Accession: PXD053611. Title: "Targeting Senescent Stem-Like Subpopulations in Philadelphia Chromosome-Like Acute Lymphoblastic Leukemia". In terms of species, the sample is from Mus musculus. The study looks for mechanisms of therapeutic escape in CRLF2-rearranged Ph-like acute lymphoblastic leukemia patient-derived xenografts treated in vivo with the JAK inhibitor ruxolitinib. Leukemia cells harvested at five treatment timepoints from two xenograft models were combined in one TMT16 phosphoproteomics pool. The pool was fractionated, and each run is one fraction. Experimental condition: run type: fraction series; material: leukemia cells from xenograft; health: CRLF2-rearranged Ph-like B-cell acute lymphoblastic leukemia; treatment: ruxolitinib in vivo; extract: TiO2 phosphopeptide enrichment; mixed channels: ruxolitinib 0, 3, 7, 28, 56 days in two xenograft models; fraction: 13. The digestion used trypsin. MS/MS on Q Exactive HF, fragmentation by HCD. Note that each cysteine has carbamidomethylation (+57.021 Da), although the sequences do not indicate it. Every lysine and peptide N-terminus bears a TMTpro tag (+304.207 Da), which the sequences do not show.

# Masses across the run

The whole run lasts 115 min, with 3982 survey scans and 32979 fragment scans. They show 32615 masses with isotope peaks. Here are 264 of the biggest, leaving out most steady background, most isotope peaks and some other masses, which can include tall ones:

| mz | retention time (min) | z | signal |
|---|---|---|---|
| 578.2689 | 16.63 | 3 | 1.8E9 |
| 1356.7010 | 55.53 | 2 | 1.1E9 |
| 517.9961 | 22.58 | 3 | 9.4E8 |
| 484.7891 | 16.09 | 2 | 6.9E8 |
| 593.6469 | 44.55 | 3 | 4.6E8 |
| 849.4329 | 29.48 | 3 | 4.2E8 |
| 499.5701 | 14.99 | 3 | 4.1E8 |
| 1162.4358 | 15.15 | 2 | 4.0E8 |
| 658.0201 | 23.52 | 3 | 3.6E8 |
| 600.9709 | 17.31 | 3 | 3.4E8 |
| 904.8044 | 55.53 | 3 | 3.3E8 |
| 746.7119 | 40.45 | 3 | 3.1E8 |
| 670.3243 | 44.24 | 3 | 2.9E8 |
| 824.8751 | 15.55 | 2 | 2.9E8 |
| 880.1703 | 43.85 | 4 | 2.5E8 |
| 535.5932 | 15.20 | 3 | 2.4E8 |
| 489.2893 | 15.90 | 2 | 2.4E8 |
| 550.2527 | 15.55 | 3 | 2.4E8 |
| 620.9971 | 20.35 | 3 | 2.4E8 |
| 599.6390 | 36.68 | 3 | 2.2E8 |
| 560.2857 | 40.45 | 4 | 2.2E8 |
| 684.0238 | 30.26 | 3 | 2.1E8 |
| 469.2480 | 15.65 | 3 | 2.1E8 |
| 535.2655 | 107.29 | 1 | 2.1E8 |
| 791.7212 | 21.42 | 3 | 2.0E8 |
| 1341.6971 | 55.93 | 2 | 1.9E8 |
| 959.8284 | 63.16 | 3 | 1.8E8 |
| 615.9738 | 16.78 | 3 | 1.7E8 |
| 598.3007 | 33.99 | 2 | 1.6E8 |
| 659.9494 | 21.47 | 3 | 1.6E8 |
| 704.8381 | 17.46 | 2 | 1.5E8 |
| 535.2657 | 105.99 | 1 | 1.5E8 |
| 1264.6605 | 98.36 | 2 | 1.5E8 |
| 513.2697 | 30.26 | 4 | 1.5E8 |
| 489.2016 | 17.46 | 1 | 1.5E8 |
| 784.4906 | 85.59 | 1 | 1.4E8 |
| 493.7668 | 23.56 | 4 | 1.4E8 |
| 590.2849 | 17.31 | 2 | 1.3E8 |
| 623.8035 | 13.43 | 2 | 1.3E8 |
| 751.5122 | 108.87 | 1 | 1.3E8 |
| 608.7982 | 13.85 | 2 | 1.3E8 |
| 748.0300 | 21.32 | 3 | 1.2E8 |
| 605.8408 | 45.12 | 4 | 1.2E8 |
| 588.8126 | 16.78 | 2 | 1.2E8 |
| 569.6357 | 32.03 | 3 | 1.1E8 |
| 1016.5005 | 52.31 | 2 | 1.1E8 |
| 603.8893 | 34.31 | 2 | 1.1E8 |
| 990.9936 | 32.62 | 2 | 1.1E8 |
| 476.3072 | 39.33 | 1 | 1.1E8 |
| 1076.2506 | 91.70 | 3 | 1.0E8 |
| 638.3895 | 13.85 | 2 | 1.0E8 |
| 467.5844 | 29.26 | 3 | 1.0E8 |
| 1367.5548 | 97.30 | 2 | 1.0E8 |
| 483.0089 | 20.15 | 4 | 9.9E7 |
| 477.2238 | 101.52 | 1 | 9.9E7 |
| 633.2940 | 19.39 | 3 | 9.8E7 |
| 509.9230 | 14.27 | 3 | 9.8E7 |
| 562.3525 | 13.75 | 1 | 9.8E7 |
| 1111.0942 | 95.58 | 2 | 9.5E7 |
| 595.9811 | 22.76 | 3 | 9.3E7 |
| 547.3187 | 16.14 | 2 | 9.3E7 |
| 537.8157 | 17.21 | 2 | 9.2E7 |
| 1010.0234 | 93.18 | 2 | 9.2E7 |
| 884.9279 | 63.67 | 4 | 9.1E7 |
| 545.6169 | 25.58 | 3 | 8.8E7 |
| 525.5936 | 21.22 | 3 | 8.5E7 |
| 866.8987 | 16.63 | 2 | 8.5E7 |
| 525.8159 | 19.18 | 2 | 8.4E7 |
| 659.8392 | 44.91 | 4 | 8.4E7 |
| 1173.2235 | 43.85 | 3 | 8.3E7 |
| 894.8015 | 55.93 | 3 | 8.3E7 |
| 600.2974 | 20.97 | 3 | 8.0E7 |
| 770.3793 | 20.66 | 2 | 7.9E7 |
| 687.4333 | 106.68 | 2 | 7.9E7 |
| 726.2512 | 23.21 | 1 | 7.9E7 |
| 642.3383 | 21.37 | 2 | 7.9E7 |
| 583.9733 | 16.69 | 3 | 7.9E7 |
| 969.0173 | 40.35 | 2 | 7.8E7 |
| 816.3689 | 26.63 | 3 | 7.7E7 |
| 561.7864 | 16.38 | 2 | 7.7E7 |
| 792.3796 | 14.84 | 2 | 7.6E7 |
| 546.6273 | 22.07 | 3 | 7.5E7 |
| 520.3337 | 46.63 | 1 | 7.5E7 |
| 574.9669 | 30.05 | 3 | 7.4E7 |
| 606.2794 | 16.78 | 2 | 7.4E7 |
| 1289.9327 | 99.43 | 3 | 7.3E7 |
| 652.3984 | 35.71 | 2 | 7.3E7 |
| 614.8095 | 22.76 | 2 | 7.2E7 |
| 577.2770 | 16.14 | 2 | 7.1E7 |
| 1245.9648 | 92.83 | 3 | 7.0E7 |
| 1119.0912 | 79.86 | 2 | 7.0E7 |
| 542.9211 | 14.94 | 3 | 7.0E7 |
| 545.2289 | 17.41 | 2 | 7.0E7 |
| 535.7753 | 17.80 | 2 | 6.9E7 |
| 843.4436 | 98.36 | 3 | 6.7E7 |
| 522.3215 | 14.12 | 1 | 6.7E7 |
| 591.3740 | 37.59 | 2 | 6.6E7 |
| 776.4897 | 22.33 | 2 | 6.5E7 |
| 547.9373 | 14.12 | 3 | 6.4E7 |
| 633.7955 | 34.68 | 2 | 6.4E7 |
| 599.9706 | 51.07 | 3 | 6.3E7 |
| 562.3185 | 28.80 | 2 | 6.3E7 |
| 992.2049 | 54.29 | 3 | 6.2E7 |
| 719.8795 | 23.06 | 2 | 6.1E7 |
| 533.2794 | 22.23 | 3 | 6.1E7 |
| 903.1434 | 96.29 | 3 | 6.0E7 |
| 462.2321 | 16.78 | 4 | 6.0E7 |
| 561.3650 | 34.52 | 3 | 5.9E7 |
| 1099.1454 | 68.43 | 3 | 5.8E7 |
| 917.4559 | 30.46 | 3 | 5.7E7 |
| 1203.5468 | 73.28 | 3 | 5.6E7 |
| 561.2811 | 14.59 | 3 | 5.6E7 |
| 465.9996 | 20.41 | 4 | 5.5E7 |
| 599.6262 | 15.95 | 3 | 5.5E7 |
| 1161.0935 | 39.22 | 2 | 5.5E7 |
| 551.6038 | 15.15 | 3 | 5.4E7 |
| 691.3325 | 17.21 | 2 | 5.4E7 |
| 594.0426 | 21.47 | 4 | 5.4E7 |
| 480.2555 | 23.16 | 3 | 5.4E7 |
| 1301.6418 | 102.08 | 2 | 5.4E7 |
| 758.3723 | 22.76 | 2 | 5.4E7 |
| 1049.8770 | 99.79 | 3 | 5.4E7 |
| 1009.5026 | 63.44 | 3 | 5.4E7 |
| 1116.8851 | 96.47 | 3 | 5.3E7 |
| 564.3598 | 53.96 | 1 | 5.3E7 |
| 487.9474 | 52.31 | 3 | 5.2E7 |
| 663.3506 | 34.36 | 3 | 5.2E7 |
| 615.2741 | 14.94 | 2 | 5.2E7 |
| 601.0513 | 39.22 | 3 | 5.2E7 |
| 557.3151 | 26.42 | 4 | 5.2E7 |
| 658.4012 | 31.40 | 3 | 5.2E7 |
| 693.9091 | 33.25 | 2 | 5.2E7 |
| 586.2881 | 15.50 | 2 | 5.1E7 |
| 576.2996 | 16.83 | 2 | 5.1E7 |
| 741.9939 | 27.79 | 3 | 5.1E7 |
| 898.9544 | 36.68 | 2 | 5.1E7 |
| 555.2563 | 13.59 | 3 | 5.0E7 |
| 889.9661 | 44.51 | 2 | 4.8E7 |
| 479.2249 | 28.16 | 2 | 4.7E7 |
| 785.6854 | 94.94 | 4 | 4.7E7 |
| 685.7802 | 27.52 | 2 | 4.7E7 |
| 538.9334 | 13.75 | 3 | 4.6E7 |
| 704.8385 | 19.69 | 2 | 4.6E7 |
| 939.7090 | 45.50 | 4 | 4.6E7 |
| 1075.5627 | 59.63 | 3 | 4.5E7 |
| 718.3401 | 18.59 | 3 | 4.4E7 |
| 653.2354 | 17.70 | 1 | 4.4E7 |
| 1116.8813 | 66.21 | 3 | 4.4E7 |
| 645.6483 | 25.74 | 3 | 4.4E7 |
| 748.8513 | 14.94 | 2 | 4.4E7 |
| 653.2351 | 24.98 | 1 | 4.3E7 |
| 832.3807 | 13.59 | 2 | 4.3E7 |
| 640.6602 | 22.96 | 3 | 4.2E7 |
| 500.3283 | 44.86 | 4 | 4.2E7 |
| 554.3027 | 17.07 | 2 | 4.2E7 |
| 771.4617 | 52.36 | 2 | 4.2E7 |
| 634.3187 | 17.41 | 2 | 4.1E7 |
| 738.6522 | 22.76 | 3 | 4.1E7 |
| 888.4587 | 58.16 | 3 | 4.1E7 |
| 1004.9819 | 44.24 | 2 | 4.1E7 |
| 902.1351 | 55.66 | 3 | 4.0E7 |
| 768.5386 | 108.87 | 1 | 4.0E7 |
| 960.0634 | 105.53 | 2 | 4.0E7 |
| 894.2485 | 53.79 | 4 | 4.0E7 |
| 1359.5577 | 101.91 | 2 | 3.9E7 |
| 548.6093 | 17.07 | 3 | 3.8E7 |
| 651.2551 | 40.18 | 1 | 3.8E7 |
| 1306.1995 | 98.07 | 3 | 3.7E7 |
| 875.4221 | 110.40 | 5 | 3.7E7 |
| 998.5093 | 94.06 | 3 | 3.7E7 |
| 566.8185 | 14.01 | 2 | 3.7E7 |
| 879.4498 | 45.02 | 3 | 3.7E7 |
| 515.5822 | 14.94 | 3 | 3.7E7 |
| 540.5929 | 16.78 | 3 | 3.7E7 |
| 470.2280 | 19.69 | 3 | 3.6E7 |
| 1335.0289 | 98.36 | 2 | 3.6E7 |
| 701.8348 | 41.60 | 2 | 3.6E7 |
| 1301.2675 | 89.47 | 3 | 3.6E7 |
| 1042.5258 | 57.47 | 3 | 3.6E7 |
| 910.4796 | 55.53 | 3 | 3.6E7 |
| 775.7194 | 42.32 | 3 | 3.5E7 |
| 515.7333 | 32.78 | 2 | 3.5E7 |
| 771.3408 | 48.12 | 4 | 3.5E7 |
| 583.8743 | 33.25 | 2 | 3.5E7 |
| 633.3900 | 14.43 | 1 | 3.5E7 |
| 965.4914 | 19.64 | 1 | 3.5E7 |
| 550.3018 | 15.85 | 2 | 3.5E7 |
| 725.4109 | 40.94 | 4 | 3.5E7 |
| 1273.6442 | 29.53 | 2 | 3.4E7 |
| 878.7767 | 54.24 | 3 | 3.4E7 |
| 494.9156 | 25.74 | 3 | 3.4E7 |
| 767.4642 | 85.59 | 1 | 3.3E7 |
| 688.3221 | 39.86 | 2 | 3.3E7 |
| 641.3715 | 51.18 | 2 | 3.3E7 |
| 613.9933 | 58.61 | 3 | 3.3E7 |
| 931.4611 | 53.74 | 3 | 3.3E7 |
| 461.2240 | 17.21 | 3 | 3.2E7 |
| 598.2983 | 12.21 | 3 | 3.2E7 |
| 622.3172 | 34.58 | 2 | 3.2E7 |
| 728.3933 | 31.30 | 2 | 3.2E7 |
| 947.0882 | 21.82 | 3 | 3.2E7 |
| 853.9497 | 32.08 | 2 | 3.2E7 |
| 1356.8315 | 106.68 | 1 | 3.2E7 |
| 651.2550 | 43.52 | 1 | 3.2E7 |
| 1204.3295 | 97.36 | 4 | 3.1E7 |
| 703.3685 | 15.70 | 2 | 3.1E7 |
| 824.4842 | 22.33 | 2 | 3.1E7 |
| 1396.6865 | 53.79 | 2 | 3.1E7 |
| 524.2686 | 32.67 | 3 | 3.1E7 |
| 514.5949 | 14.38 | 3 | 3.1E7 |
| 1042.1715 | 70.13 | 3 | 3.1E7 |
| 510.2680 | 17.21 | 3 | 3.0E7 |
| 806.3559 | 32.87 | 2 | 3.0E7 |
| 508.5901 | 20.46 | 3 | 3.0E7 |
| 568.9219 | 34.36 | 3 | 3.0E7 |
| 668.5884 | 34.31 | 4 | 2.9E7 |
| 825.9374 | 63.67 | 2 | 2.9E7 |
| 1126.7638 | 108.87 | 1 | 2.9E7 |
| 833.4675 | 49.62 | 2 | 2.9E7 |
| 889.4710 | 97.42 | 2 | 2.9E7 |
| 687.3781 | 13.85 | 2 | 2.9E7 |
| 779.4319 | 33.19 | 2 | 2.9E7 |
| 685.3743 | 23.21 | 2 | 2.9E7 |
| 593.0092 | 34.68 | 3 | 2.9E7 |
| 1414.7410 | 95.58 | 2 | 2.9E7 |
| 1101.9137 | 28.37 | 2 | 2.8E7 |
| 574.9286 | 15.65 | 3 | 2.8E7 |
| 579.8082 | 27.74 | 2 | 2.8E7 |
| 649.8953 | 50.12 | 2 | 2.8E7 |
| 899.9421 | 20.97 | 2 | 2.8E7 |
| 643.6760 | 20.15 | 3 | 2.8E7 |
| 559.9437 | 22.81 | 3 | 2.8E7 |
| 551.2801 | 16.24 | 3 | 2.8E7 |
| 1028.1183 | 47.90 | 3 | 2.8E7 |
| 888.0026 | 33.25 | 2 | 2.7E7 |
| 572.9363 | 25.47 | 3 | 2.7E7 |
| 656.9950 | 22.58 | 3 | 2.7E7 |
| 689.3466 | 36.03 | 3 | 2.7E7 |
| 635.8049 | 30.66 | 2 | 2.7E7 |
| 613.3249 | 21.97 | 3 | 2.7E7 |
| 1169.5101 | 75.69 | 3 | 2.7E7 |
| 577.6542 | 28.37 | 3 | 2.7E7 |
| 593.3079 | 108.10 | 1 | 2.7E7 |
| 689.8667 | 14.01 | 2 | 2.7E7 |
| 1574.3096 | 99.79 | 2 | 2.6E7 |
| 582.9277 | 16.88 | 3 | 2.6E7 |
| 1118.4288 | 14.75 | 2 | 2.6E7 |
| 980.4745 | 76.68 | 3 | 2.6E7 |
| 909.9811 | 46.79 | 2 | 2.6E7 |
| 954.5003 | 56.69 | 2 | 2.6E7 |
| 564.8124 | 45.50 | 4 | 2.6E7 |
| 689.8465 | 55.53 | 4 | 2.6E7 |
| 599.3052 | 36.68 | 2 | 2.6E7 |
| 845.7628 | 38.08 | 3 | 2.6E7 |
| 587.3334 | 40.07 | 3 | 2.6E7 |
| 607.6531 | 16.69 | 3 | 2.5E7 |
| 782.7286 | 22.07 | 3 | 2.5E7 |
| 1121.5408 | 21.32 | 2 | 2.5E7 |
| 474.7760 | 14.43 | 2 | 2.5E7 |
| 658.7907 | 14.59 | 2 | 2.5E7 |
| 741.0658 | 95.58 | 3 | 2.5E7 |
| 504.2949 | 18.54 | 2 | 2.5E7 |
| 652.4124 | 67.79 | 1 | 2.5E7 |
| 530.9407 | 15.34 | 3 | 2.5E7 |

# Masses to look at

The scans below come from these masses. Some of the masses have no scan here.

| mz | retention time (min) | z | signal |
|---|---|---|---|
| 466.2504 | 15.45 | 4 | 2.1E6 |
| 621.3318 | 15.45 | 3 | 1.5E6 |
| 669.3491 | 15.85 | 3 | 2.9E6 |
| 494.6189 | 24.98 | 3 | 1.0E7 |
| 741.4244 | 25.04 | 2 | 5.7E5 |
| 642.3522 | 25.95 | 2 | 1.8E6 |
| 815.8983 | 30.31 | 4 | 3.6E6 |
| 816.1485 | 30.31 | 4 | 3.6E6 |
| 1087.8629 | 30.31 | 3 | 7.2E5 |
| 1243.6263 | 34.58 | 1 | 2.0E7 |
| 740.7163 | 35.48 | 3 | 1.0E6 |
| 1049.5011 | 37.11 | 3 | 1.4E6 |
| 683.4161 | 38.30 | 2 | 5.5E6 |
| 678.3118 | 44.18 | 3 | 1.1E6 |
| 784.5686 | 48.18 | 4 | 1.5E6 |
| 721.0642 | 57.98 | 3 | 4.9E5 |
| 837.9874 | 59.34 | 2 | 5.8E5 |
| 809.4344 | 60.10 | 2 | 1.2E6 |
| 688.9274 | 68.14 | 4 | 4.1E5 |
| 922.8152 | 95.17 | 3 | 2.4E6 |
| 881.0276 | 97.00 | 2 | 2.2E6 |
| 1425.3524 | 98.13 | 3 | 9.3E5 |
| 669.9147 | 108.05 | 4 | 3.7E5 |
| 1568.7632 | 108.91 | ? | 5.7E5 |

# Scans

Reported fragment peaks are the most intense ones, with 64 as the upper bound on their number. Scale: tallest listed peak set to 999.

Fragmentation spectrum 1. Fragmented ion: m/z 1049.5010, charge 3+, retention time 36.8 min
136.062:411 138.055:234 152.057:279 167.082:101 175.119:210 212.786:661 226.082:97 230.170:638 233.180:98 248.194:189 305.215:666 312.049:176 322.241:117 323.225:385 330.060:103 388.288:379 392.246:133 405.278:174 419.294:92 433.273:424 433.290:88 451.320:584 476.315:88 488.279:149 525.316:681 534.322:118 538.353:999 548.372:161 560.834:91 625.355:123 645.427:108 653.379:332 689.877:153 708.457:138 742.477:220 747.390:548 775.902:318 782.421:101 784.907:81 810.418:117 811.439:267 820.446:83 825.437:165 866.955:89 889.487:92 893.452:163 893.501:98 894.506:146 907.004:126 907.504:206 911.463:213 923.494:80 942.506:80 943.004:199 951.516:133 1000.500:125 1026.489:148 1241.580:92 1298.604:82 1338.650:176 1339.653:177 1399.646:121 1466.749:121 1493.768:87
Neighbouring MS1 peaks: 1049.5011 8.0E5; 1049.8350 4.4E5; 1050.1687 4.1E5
Fragment ions: {"y1 +K": 451.32, "y2 +S": 538.35, "y3 +D": 653.38, "y4 +E": 782.42, "y5 +E": 911.46, "y6 +D": 1026.49, "y8 +SQ": 1241.58, "y9 +G": 1298.60, "y10 +T": 1399.65, "b1 +Q": 433.27, "b2++ +K": 433.29, "y5-H2O": 893.45, "b4-H3PO4++": 525.32, "b5-H3PO4++": 560.83, "b6-H3PO4++": 625.36, "b7-H3PO4++": 689.88, "b8-H3PO4": 1493.77, "b8-H3PO4++": 747.39, "b9-H3PO4++": 775.90, "b10-H3PO4++": 825.44, "a1": 405.28, "cleaved tag": 305.22}
Call: QKS(ph)DAEEDGVTGSQDEEDSK, 0.99

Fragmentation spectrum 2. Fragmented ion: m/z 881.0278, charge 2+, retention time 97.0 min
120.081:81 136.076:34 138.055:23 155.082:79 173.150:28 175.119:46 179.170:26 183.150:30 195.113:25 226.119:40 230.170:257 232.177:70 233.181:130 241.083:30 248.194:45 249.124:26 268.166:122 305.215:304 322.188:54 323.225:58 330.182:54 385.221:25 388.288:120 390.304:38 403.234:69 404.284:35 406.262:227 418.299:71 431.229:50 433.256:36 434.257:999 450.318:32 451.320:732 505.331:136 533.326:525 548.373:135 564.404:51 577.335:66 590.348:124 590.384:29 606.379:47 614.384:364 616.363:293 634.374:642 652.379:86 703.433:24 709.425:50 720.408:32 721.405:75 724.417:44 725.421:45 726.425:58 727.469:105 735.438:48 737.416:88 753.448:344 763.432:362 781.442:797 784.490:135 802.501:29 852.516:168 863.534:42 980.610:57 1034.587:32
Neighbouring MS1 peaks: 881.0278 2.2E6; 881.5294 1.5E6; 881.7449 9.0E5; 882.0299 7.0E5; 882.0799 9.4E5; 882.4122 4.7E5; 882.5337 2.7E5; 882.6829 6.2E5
Fragment ions: {"y1 +K": 451.32, "y2 +Y": 614.38, "y3 +L": 727.47, "y4 +G": 784.49, "y6 +VP": 980.61, "b1 +E": 434.26, "b2 +V": 533.33, "b3 +T": 634.37, "b4 +F": 781.44, "b7 +VPG": 1034.59, "b3-H2O": 616.36, "b4-H2O": 763.43, "a1": 406.26, "a2": 505.33, "a3": 606.38, "a4": 753.45, "int. PG": 155.08, "int. TF": 249.12, "int. PGL": 268.17, "int. PGLY": 431.23, "imm F": 120.08, "imm Y": 136.08, "cleaved tag": 305.22}
Call: EVTFVPGLYK, 0.99

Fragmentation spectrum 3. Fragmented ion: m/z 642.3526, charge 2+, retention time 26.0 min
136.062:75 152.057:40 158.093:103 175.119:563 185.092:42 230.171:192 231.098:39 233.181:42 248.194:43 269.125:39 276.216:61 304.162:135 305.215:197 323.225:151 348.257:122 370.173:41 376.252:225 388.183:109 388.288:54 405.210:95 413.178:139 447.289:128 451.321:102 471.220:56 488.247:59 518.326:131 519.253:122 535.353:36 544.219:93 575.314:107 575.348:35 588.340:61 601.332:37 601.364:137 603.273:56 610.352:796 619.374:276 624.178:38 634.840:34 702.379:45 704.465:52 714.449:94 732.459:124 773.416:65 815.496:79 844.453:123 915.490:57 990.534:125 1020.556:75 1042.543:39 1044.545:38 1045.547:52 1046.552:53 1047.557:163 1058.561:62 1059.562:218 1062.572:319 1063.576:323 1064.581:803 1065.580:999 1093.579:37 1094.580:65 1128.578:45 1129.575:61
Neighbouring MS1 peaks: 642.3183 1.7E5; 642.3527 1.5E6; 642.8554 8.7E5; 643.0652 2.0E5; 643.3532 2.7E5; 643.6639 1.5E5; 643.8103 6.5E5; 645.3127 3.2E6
Fragment ions: {"y1 +R": 175.12, "y2 +E": 304.16, "y3 +T": 405.21, "b1 +A": 376.25, "b2 +A": 447.29, "b3 +A": 518.33, "b4 +T": 619.37, "b5 +L": 732.46, "y1-NH3": 158.09, "y3-NH3": 388.18, "y4-CH4SO": 488.25, "y5-CH4SO": 601.33, "y6-CH4SO": 702.38, "y7-CH4SO": 773.42, "y8-CH4SO": 844.45, "b4-H2O": 601.36, "b5-H2O": 714.45, "b6-CH4SO": 815.50, "a1": 348.26, "a5": 704.47, "precursor-CH4SO++": 610.35, "cleaved tag": 305.22}
Call: AAATLM(ox)TER, 0.99

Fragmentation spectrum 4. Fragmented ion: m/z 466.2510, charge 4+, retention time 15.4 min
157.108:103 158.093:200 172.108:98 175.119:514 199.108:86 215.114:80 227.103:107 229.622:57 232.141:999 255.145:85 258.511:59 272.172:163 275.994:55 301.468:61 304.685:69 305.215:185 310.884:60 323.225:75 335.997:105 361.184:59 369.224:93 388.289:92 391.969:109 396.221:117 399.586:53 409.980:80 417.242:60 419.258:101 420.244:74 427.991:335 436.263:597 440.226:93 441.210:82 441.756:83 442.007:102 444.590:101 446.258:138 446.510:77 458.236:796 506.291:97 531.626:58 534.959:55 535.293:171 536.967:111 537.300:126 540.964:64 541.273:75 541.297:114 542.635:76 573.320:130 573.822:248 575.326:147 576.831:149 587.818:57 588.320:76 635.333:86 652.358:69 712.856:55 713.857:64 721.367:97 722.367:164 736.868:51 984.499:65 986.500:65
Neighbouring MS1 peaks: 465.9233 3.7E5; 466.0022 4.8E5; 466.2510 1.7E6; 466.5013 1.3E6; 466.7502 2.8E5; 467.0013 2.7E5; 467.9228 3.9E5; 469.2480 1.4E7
Fragment ions: {"y1 +R": 175.12, "y2 +G": 232.14, "y3 +E": 361.18, "y4 +P": 458.24, "y4++": 229.62, "y9++": 722.37, "b1 +N": 419.26, "b2 +S": 506.29, "b3 +E": 635.33, "b4++ +R": 396.22, "y1-H2O": 157.11, "y1-NH3": 158.09, "y2-NH3": 215.11, "y4-H2O": 440.23, "y4-NH3": 441.21, "y5-H3PO4": 541.27, "y9-NH3++": 713.86, "precursor-H3PO4++++": 441.76, "int. PE-CO": 199.11, "int. PE": 227.10, "cleaved tag": 305.22, "precursor-H3PO4++++ M+1": 442.01}
Call: NSERKT(ph)PEGR, 0.99

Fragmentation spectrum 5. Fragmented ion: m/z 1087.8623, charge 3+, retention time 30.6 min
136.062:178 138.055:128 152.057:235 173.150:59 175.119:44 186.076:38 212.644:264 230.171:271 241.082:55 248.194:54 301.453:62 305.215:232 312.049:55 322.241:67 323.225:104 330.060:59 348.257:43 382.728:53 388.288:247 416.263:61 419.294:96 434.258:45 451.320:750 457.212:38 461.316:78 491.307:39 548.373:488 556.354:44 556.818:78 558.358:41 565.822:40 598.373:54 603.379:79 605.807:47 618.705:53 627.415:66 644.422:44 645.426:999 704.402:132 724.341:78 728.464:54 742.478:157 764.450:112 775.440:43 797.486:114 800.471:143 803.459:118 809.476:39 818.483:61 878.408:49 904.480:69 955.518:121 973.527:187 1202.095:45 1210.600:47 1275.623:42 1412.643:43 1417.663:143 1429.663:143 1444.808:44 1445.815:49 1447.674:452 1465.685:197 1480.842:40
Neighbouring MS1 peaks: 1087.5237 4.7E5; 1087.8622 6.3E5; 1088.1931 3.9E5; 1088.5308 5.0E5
Fragment ions: {"y1 +K": 451.32, "y2 +P": 548.37, "y3 +P": 645.43, "b1 +R": 461.32, "y3-H2O": 627.42, "y4-H3PO4": 728.46, "y10-H3PO4++": 809.48, "b4-H3PO4": 704.40, "b5-H3PO4": 775.44, "b6-H3PO4": 904.48, "b9-H3PO4": 1275.62, "b11-H3PO4": 1447.67, "b11-H3PO4++": 724.34, "int. PGTDK": 803.46, "cleaved tag": 305.22}
Call: RSSS(ph)AENQEGDPGTDKST(ph)PPK as its M+1 isotope, 0.25; RS(ph)SSAENQEGDPGTDKST(ph)PPK as its M+1 isotope, 0.20; RSS(ph)SAENQEGDPGTDKST(ph)PPK as its M+1 isotope, 0.20; something unlisted, 0.35

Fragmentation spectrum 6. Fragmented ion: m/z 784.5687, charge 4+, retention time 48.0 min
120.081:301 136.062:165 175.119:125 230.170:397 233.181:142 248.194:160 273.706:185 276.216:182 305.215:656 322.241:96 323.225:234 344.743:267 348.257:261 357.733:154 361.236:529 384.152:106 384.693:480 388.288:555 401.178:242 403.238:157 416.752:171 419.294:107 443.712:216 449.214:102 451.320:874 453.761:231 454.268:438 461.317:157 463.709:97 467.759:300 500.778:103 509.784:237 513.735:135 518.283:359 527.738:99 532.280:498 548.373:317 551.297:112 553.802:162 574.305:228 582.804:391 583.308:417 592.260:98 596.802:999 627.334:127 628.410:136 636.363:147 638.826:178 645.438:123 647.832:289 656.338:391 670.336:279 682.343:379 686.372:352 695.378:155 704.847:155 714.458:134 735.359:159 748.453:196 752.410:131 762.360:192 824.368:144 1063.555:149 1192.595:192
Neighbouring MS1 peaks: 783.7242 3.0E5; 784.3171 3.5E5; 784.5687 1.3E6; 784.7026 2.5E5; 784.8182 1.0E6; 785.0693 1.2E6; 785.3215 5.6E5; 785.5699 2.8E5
Fragment ions: nothing assigned
Call: none found

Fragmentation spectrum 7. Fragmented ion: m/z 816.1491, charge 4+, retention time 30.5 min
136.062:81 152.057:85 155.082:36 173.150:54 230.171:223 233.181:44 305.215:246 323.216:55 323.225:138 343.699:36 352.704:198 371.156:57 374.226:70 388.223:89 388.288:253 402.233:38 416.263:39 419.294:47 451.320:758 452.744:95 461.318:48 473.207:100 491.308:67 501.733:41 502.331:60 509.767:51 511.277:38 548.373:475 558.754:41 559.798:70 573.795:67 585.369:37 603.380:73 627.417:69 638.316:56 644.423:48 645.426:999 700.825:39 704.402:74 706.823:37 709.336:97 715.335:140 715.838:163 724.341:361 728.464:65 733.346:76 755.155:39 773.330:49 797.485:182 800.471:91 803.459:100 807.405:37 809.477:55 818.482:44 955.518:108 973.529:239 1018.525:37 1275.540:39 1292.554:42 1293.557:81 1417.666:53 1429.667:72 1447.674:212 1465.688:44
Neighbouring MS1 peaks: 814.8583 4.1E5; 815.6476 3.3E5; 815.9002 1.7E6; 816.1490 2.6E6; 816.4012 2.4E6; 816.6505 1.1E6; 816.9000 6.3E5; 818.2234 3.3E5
Fragment ions: {"y1 +K": 451.32, "y2 +P": 548.37, "y3 +P": 645.43, "y3++": 323.22, "y20++++": 700.83, "b1 +R": 461.32, "b6++": 501.73, "b7++ +N": 558.75, "b11++": 773.33, "y3-H2O": 627.42, "y4-H3PO4": 728.46, "y10-H3PO4++": 809.48, "b4-H3PO4": 704.40, "b4-H3PO4++": 352.70, "b5-H3PO4++": 388.22, "b6-H3PO4++": 452.74, "b7-H3PO4": 1018.53, "b7-H3PO4++": 509.77, "b8-H3PO4++": 573.80, "b9-H3PO4++": 638.32, "b11-H3PO4": 1447.67, "b11-H3PO4++": 724.34, "int. PG": 155.08, "int. DPGT": 371.16, "int. PGTDK": 803.46, "cleaved tag": 305.22}
Call: RSSS(ph)AENQEGDPGTDKST(ph)PPK as its M+1 isotope, 0.35; RSS(ph)SAENQEGDPGTDKST(ph)PPK as its M+1 isotope, 0.20; RS(ph)SSAENQEGDPGTDKST(ph)PPK as its M+1 isotope, 0.20; something unlisted, 0.25

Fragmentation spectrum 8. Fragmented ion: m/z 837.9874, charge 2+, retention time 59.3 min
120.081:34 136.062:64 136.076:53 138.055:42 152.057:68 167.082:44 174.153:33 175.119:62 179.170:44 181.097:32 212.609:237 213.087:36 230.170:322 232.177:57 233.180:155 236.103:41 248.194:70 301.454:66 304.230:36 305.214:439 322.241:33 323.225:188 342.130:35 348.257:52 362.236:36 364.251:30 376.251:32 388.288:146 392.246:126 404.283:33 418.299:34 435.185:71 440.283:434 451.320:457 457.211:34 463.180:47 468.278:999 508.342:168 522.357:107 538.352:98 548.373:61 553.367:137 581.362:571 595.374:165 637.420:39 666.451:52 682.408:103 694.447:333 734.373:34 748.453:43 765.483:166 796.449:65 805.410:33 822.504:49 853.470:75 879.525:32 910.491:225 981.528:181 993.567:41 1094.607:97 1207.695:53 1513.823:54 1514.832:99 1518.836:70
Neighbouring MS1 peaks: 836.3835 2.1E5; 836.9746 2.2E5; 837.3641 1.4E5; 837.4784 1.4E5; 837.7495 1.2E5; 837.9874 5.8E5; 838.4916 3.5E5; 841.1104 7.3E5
Fragment ions: {"y1 +K": 451.32, "y2 +G": 508.34, "y3 +S": 595.37, "y4 +S": 682.41, "y5 +N": 796.45, "y6 +G": 853.47, "y7 +G": 910.49, "y8 +A": 981.53, "y9 +L": 1094.61, "y10 +I": 1207.70, "b1 +Y": 468.28, "b2 +I": 581.36, "b3 +L": 694.45, "b4 +A": 765.48, "b5 +G": 822.50, "b6 +G": 879.53, "b7 +N": 993.57, "a1": 440.28, "a2": 553.37, "a3": 666.45, "imm Y": 136.08, "cleaved tag": 305.21}
Call: YILAGGNSSGK, 0.99

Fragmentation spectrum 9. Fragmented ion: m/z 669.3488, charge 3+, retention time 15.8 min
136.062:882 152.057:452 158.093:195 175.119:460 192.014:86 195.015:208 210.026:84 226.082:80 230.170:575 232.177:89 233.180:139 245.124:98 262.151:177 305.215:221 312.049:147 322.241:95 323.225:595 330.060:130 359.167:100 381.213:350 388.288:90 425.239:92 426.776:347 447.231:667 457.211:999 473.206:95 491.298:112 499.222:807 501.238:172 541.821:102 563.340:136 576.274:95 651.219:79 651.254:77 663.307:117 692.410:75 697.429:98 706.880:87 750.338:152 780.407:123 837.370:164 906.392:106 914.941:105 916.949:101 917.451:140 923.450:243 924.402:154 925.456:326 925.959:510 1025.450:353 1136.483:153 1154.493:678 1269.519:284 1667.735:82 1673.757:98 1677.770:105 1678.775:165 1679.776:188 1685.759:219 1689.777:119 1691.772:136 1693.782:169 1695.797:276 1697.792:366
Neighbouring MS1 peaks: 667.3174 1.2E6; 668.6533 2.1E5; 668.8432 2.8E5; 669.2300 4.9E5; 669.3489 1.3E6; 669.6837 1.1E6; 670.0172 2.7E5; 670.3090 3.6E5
Fragment ions: {"y1 +R": 175.12, "y2 +S": 262.15, "y4 +AN": 447.23, "y5 +E": 576.27, "y6 +S": 663.31, "y7 +S": 750.34, "y8 +S": 837.37, "y9 +S": 924.40, "y10 +T": 1025.45, "y11 +E": 1154.49, "y12 +D": 1269.52, "b2++ +KD": 426.78, "b3++ +E": 491.30, "b4++ +T": 541.82, "b9++": 780.41, "y1-NH3": 158.09, "y2-NH3": 245.12, "y3-NH3": 359.17, "y9-H2O": 906.39, "y11-H2O": 1136.48, "b8-H2O++": 706.88, "cleaved tag": 305.22}
Call: KDETSSSSEANSR, 0.99

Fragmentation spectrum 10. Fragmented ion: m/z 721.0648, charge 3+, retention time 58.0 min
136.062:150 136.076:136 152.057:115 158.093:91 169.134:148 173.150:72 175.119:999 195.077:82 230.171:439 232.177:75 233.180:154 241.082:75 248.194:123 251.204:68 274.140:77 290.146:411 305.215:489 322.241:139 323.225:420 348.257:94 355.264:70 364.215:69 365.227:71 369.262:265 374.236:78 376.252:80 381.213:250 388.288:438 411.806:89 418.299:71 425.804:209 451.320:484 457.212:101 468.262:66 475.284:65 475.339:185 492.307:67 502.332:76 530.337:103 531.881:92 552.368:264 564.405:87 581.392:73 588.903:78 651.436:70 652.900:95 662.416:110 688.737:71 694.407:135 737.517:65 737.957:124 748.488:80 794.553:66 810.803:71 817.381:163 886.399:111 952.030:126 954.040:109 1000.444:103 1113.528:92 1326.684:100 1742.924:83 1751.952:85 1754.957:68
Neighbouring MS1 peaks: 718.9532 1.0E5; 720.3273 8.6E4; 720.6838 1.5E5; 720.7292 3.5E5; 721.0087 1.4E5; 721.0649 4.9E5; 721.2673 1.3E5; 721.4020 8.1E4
Fragment ions: {"y1 +R": 175.12, "y2 +D": 290.15, "b1 +K": 737.52, "b1++": 369.26, "b2++ +L": 425.80, "b3++ +V": 475.34, "b4++ +I": 531.88, "b5++ +N": 588.90, "y1-NH3": 158.09, "y9-H3PO4": 886.40, "y10-H3PO4": 1000.44, "y11-H3PO4": 1113.53, "cleaved tag": 305.22}
Call: KLVINGGNGT(ph)VEDR as its M+1 isotope, 0.99

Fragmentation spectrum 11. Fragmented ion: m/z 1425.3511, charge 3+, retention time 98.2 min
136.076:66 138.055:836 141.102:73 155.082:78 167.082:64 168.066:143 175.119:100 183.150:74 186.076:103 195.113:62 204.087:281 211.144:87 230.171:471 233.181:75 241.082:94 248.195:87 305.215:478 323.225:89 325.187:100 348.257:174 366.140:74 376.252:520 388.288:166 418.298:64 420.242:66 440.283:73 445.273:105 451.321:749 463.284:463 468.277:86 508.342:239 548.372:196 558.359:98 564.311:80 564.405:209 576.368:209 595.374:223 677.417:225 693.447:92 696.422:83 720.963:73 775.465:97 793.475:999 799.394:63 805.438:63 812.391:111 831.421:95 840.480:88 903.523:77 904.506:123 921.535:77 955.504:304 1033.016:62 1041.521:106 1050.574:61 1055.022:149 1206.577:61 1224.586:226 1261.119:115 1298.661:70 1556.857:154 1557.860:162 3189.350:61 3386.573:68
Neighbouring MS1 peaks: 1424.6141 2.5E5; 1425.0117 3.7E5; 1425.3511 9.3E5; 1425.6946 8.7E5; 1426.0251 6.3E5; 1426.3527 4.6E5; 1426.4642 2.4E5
Fragment ions: {"y1 +K": 451.32, "y2 +G": 508.34, "y3 +S": 595.37, "y4 +T": 696.42, "y5 +P": 793.48, "y6 +Q": 921.54, "y7 +E": 1050.57, "b1 +A": 376.25, "b2 +S": 463.28, "b3 +I": 576.37, "b4 +T": 677.42, "b5 +Y": 840.48, "b6 +D": 955.50, "y5-H2O": 775.47, "y6-H2O": 903.52, "y6-NH3": 904.51, "y12-H3PO4": 1556.86, "b2-H2O": 445.27, "b3-H2O": 558.36, "b16-H3PO4++": 1055.02, "b20-H3PO4++": 1261.12, "a1": 348.26, "a3": 548.37, "int. PL-CO": 183.15, "int. PL": 211.14, "int. PLN": 325.19, "imm Y": 136.08, "cleaved tag": 305.22, "y12-H3PO4 M+1": 1557.86}
Call: ASITYDLNDNS(ph)LERTEVPTDPLNS(ph)LEQPTSGK as its M+1 isotope, 0.65; ASITYDLNDNSLERT(ph)EVPTDPLNS(ph)LEQPTSGK as its M+1 isotope, 0.25

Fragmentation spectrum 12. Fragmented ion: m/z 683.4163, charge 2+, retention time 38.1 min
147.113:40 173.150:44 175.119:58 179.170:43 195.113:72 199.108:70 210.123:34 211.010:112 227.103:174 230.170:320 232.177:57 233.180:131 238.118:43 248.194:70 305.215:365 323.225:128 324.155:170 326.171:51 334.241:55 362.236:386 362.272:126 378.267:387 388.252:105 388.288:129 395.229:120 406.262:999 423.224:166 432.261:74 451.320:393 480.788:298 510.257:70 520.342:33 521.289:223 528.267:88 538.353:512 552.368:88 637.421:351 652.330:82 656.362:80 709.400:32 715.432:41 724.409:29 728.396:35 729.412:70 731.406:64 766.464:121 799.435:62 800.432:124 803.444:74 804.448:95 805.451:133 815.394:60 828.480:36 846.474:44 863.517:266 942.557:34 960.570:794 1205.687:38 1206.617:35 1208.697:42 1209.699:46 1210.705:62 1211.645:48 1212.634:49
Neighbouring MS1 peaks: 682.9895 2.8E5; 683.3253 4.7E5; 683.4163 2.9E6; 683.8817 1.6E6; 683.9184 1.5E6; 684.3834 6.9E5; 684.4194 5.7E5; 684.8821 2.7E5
Fragment ions: {"y1 +K": 451.32, "y2 +S": 538.35, "y3 +V": 637.42, "y4 +E": 766.46, "y5 +P": 863.52, "y5++": 432.26, "y6 +P": 960.57, "y6++": 480.79, "b1 +T": 406.26, "b4 +PPE": 729.41, "b5 +V": 828.48, "y2-H2O": 520.34, "y6-H2O": 942.56, "a1": 378.27, "int. PP": 195.11, "int. PE-CO": 199.11, "int. PE": 227.10, "int. PPE": 324.16, "int. PEV": 326.17, "int. PPEV": 423.22, "int. PPEVS": 510.26, "cleaved tag": 305.22}
Call: TPPEVSK, 0.99

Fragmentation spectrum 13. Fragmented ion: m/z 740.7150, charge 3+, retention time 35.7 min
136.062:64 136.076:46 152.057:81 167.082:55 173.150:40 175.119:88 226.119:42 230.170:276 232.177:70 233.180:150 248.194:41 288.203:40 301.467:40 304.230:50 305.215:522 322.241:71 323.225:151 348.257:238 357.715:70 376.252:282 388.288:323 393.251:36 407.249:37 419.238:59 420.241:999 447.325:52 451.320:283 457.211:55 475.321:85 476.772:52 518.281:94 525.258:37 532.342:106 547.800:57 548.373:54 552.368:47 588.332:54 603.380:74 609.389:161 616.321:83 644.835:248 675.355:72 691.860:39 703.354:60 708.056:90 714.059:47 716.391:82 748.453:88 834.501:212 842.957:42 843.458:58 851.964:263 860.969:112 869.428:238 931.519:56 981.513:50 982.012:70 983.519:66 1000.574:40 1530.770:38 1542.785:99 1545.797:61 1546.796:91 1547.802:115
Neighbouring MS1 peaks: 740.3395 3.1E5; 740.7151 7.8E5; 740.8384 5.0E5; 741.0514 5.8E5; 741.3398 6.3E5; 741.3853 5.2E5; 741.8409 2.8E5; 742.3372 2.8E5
Fragment ions: {"y1 +K": 451.32, "y2 +T": 552.37, "y3 +G": 609.39, "y5 +PQ": 834.50, "b1 +D": 420.24, "b3 +PA": 588.33, "b5 +GA": 716.39, "b7++ +YR": 518.28, "y7-H3PO4": 1000.57, "y14-H3PO4++": 851.96, "b10-H3PO4++": 644.84, "precursor-H3PO4+++": 708.06, "int. PAG": 226.12, "int. PAGAYR": 616.32, "imm Y": 136.08, "cleaved tag": 305.22}
Call: DPAGAYRSPS(ph)PQGTK, 0.70; DPAGAYRS(ph)PSPQGTK, 0.25

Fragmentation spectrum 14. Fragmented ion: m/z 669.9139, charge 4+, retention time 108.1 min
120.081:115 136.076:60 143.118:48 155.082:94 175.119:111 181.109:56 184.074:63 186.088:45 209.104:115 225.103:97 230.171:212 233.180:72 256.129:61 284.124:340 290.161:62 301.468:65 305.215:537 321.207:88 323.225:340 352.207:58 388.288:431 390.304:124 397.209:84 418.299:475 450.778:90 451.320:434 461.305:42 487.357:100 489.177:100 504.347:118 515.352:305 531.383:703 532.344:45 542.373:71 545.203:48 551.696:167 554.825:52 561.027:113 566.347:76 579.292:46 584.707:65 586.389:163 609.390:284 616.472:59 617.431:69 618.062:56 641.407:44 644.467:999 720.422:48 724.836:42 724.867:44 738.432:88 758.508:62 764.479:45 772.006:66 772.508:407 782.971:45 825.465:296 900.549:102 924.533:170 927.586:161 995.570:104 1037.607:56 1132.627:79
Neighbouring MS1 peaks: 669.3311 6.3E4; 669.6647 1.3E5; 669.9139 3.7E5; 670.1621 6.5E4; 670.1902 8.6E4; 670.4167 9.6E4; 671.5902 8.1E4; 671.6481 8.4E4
Fragment ions: {"y1 +K": 451.32, "y3 +GT": 609.39, "y4 +E": 738.43, "y5 +S": 825.47, "y6 +V": 924.53, "y7 +A": 995.57, "y8 +H": 1132.63, "y9++ +K": 782.97, "b1 +L": 418.30, "b2 +L": 531.38, "b3 +L": 644.47, "b6 +PGE": 927.59, "b9++ +LAK": 772.51, "b10+++ +H": 561.03, "b11+++ +A": 584.71, "y4-H2O": 720.42, "a1": 390.30, "a3": 616.47, "int. PG": 155.08, "int. HA-CO": 181.11, "int. HA": 209.10, "int. PGE": 284.12, "int. LPGE": 397.21, "int. AK": 504.35, "int. LAK": 617.43, "int. AKH": 641.41, "int. PGELAK": 900.55, "cleaved tag": 305.22}
Call: LLLPGELAKHAVSEGTK as its M+1 isotope, 0.99

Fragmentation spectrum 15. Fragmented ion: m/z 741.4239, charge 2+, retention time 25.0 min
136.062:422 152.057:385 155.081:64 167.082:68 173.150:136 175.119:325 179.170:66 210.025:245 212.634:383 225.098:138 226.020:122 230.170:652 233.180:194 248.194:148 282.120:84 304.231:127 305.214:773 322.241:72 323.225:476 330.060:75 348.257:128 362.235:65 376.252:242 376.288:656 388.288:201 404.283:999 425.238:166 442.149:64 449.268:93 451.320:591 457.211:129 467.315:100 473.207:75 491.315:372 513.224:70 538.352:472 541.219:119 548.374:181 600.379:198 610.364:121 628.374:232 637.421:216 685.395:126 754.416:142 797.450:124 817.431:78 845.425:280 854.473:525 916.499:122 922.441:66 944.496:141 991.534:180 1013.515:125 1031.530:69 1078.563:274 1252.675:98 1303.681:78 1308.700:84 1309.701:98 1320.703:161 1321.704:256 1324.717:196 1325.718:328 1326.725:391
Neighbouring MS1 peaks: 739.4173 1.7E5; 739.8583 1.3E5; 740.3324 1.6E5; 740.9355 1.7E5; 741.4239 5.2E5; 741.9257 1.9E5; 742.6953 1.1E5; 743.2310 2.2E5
Fragment ions: {"y1 +K": 451.32, "y2 +S": 538.35, "y3 +V": 637.42, "y4 +C": 797.45, "y5 +G": 854.47, "y6 +H": 991.53, "y7 +S": 1078.56, "b1 +V": 404.28, "b2 +S": 491.32, "b3 +H": 628.37, "b4 +G": 685.40, "b5 +C": 845.43, "b6 +V": 944.50, "b7 +S": 1031.53, "b3-H2O": 610.36, "b7-H2O": 1013.52, "a1": 376.29, "a3": 600.38, "a5": 817.43, "a6": 916.50, "int. SHG": 282.12, "int. SHGC": 442.15, "cleaved tag": 305.21}
Call: VSHGCVSK, 0.99

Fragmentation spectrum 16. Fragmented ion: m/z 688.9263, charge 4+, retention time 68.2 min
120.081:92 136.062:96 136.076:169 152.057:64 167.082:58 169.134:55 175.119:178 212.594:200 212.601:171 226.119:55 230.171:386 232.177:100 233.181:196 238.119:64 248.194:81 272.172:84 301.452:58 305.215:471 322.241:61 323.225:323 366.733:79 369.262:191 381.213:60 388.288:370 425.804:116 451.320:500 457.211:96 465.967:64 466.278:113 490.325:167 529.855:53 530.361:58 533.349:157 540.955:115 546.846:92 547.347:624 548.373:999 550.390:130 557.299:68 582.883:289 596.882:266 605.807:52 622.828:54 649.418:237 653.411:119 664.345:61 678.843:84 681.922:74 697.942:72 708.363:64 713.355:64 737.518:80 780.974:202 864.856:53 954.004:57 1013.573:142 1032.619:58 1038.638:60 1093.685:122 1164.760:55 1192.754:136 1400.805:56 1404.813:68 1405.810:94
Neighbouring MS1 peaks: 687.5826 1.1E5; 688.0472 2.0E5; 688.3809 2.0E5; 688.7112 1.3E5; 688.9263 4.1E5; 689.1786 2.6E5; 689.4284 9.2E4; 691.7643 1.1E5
Fragment ions: {"y1 +K": 451.32, "y2 +P": 548.37, "y6++": 653.41, "y7++ +G": 681.92, "y9++ +PT": 780.97, "b1 +K": 737.52, "b1++": 369.26, "b2++ +I": 425.80, "b3++ +E": 490.33, "b4 +N": 1093.69, "b4++": 547.35, "b5 +V": 1192.75, "b5++": 596.88, "y2-H2O": 530.36, "a5": 1164.76, "cleaved tag": 305.22}
Call: KIENVPTGPNNKPK, 0.99

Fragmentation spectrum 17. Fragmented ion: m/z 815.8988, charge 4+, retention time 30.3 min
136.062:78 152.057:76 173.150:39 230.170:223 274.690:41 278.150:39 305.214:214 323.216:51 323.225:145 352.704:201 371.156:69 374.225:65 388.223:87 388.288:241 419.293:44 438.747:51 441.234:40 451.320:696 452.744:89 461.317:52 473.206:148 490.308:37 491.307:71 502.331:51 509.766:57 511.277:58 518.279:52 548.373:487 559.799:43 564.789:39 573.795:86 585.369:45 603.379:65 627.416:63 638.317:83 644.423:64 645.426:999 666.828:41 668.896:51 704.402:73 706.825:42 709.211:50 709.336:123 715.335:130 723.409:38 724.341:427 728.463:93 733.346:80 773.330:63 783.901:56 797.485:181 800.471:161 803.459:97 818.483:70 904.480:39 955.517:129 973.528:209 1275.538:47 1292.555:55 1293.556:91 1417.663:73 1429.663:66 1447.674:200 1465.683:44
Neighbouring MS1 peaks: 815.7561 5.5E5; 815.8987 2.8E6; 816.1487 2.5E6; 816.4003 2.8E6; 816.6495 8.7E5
Fragment ions: {"y1 +K": 451.32, "y2 +P": 548.37, "y2++": 274.69, "y3 +P": 645.43, "y3++": 323.22, "b1 +R": 461.32, "b11++": 773.33, "y3-H2O": 627.42, "y4-H3PO4": 728.46, "b4-H3PO4": 704.40, "b4-H3PO4++": 352.70, "b5-H3PO4++": 388.22, "b6-H3PO4": 904.48, "b6-H3PO4++": 452.74, "b7-H3PO4++": 509.77, "b8-H3PO4++": 573.80, "b9-H3PO4++": 638.32, "b10-H3PO4++": 666.83, "b11-H3PO4": 1447.67, "b11-H3PO4++": 724.34, "int. DPGT": 371.16, "int. PGTDK": 803.46, "cleaved tag": 305.21}
Call: RSSS(ph)AENQEGDPGTDKST(ph)PPK, 0.40; RSS(ph)SAENQEGDPGTDKST(ph)PPK, 0.20; RS(ph)SSAENQEGDPGTDKST(ph)PPK, 0.20; RSSS(ph)AENQEGDPGTDKS(ph)TPPK, 0.05; something unlisted, 0.15

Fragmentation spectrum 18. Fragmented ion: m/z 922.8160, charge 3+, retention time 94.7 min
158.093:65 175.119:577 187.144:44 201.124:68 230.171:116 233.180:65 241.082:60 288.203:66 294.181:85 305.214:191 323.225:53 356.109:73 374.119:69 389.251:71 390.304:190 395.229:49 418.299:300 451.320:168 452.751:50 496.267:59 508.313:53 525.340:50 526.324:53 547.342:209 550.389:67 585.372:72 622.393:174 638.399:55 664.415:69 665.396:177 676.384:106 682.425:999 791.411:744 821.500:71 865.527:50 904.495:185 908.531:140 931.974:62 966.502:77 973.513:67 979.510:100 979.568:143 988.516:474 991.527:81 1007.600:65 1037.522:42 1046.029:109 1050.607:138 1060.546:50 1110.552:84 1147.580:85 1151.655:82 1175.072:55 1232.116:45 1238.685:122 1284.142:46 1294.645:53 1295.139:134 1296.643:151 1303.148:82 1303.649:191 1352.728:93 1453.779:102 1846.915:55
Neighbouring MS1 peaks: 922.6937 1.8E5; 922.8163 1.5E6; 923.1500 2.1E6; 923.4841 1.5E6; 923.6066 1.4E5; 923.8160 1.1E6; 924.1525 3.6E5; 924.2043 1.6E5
Fragment ions: {"y1 +R": 175.12, "y2 +L": 288.20, "y3 +T": 389.25, "y5 +PV": 585.37, "y6 +P": 682.43, "y18++": 931.97, "y19++ +I": 988.52, "y20++ +D": 1046.03, "y21++ +E": 1110.55, "y22++ +E": 1175.07, "b1 +L": 418.30, "b2 +E": 547.34, "b3 +E": 676.38, "b4 +D": 791.41, "b5 +I": 904.50, "b6 +S": 991.53, "b9 +SSM": 1296.64, "y1-NH3": 158.09, "y6-H2O": 664.42, "y6-NH3": 665.40, "y7-NH3": 821.50, "y8-NH3": 908.53, "y9-NH3": 979.57, "y10-NH3": 1050.61, "y11-NH3": 1151.66, "y12-NH3": 1238.69, "y13-NH3": 1352.73, "y14-NH3": 1453.78, "y19-H2O++": 979.51, "y20-NH3++": 1037.52, "b6-H2O": 973.51, "b7-H2O": 1060.55, "b8-H2O": 1147.58, "a1": 390.30, "int. IS": 201.12, "int. PPV": 294.18, "int. EED-H2O": 356.11, "int. EED": 374.12, "int. PPVT": 395.23, "int. PPVTL": 508.31, "cleaved tag": 305.21}
Call: LEEDISSSMTNSTAASRPPVTLR, 0.99

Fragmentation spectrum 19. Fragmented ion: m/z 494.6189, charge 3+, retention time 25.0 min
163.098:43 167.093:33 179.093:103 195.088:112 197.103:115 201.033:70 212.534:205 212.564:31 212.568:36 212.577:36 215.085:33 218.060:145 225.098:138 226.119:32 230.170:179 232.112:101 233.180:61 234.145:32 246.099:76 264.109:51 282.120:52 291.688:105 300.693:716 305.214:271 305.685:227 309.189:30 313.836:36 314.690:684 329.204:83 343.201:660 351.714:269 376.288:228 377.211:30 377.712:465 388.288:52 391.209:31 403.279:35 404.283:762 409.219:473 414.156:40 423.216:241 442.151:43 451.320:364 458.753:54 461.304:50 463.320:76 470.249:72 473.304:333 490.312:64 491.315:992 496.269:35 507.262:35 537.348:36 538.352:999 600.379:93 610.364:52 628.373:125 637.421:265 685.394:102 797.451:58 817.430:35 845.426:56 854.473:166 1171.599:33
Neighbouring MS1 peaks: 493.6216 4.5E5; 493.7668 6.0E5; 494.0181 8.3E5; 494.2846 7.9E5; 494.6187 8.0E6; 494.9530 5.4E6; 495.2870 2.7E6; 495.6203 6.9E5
The same neutral mass as scan 15, in a different charge state and at about the same time. Shared peaks include that scan's b3, b4, b5, y1, y2, y3, y4 and y5.
Fragment ions: {"y1 +K": 451.32, "y2 +S": 538.35, "y3 +V": 637.42, "y4 +C": 797.45, "y5 +G": 854.47, "y6++ +H": 496.27, "b1 +V": 404.28, "b2 +S": 491.32, "b3 +H": 628.37, "b3++": 314.69, "b4 +G": 685.39, "b4++": 343.20, "b5 +C": 845.43, "b5++": 423.22, "b2-H2O": 473.30, "b3-H2O": 610.36, "b3-H2O++": 305.69, "b7-H2O++": 507.26, "a1": 376.29, "a2": 463.32, "a3": 600.38, "a5": 817.43, "int. HG-CO": 167.09, "int. HG": 195.09, "int. SH-CO": 197.10, "int. GC": 218.06, "int. SH": 225.10, "int. SHG-H2O": 264.11, "int. SHG": 282.12, "int. SHGC": 442.15, "cleaved tag": 305.21}
Call: VSHGCVSK, 0.99

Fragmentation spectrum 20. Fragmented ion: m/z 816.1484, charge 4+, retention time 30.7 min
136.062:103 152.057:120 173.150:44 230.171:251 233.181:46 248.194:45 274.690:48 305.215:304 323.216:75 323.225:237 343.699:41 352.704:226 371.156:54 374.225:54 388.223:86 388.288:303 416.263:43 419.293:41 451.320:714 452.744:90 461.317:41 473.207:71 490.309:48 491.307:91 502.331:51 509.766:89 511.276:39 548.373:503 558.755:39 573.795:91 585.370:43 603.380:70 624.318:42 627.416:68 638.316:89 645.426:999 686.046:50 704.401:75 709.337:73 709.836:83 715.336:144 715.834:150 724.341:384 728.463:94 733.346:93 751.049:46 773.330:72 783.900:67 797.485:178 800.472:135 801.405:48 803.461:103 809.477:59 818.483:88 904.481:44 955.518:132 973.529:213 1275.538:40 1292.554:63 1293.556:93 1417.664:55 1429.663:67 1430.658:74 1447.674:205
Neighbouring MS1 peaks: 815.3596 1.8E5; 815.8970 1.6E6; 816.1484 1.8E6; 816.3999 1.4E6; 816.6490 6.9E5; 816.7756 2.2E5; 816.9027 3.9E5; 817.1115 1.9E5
Fragment ions: {"y1 +K": 451.32, "y2 +P": 548.37, "y2++": 274.69, "y3 +P": 645.43, "y3++": 323.22, "b1 +R": 461.32, "b7++": 558.76, "b11++": 773.33, "y3-H2O": 627.42, "y4-H3PO4": 728.46, "y10-H3PO4++": 809.48, "b4-H3PO4": 704.40, "b4-H3PO4++": 352.70, "b5-H3PO4++": 388.22, "b6-H3PO4": 904.48, "b6-H3PO4++": 452.74, "b7-H3PO4++": 509.77, "b8-H3PO4++": 573.80, "b9-H3PO4++": 638.32, "b11-H3PO4": 1447.67, "b11-H3PO4++": 724.34, "int. DPGT": 371.16, "int. PGTDK": 803.46, "cleaved tag": 305.22}
Call: RSSS(ph)AENQEGDPGTDKST(ph)PPK as its M+1 isotope, 0.40; RS(ph)SSAENQEGDPGTDKST(ph)PPK as its M+1 isotope, 0.20; RSS(ph)SAENQEGDPGTDKST(ph)PPK as its M+1 isotope, 0.20; RSSS(ph)AENQEGDPGTDKS(ph)TPPK as its M+1 isotope, 0.05; something unlisted, 0.15

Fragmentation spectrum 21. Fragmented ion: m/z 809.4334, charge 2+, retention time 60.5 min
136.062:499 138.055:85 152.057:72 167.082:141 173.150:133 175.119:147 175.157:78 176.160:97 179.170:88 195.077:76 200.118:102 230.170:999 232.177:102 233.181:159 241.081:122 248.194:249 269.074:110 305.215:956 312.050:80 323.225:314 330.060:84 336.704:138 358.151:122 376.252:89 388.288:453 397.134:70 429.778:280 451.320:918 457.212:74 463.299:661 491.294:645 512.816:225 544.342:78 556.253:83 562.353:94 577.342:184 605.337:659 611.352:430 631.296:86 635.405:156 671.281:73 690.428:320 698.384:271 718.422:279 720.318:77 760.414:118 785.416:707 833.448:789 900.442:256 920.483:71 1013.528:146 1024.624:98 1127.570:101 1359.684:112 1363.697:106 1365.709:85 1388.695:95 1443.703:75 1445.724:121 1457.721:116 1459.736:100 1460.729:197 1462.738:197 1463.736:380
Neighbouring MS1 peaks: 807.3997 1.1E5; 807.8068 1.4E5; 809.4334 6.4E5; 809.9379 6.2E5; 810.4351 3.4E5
Fragment ions: {"y1 +K": 451.32, "y2 +C": 611.35, "y3 +S": 698.38, "y4 +S": 785.42, "y5 +D": 900.44, "y6 +I": 1013.53, "y7 +N": 1127.57, "b1 +W": 491.29, "b2 +N": 605.34, "b3 +I": 718.42, "b4 +D": 833.45, "b5 +S": 920.48, "a1": 463.30, "a2": 577.34, "a3": 690.43, "cleaved tag": 305.22}
Call: WNIDSSCK, 0.99

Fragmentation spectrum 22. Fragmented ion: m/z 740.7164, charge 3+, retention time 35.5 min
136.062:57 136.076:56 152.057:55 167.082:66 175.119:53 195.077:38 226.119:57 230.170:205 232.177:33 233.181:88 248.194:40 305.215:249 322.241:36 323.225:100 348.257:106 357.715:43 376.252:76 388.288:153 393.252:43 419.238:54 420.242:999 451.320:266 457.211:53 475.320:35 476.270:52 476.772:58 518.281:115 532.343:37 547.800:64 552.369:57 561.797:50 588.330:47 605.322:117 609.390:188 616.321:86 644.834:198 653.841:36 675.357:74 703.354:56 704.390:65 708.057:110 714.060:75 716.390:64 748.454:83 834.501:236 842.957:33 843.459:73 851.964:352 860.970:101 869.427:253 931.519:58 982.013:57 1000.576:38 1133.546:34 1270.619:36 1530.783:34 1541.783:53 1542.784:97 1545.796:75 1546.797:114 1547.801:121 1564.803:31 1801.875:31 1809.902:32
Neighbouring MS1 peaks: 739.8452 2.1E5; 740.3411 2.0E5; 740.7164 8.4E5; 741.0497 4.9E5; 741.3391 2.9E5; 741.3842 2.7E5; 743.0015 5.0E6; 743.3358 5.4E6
Fragment ions: {"y1 +K": 451.32, "y2 +T": 552.37, "y3 +G": 609.39, "y5 +PQ": 834.50, "b1 +D": 420.24, "b3 +PA": 588.33, "b5 +GA": 716.39, "b7++ +YR": 518.28, "b8++ +S": 561.80, "y7-H3PO4": 1000.58, "y14-H3PO4++": 851.96, "b10-H3PO4++": 644.83, "precursor-H3PO4+++": 708.06, "int. PQ": 226.12, "int. PAGAYR": 616.32, "imm Y": 136.08, "cleaved tag": 305.22}
Call: DPAGAYRSPS(ph)PQGTK, 0.95

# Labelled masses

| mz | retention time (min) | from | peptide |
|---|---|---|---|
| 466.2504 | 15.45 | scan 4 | NSERKT(ph)PEGR |
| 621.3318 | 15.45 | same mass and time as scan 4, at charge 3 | NSERKT(ph)PEGR |
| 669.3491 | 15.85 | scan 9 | KDETSSSSEANSR |
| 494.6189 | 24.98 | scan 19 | VSHGCVSK |
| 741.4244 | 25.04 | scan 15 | VSHGCVSK |
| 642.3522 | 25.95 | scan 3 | AAATLM(ox)TER |
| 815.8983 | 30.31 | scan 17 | RSSS(ph)AENQEGDPGTDKST(ph)PPK (site uncertain) |
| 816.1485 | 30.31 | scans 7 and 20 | RSSS(ph)AENQEGDPGTDKST(ph)PPK as its M+1 isotope (site uncertain) |
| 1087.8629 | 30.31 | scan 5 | RSSS(ph)AENQEGDPGTDKST(ph)PPK as its M+1 isotope (only a guess) |
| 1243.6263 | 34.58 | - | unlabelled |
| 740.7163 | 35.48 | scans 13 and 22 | DPAGAYRSPS(ph)PQGTK |
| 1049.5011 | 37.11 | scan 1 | QKS(ph)DAEEDGVTGSQDEEDSK |
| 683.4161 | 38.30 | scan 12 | TPPEVSK |
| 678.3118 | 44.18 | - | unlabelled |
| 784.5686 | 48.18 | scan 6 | unlabelled |
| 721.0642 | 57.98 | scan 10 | KLVINGGNGT(ph)VEDR as its M+1 isotope |
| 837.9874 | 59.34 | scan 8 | YILAGGNSSGK |
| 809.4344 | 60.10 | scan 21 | WNIDSSCK |
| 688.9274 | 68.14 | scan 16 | KIENVPTGPNNKPK |
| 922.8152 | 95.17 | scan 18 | LEEDISSSMTNSTAASRPPVTLR |
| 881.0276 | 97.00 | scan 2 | EVTFVPGLYK |
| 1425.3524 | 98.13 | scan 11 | ASITYDLNDNS(ph)LERTEVPTDPLNS(ph)LEQPTSGK as its M+1 isotope (site uncertain) |
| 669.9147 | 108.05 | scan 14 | LLLPGELAKHAVSEGTK as its M+1 isotope |
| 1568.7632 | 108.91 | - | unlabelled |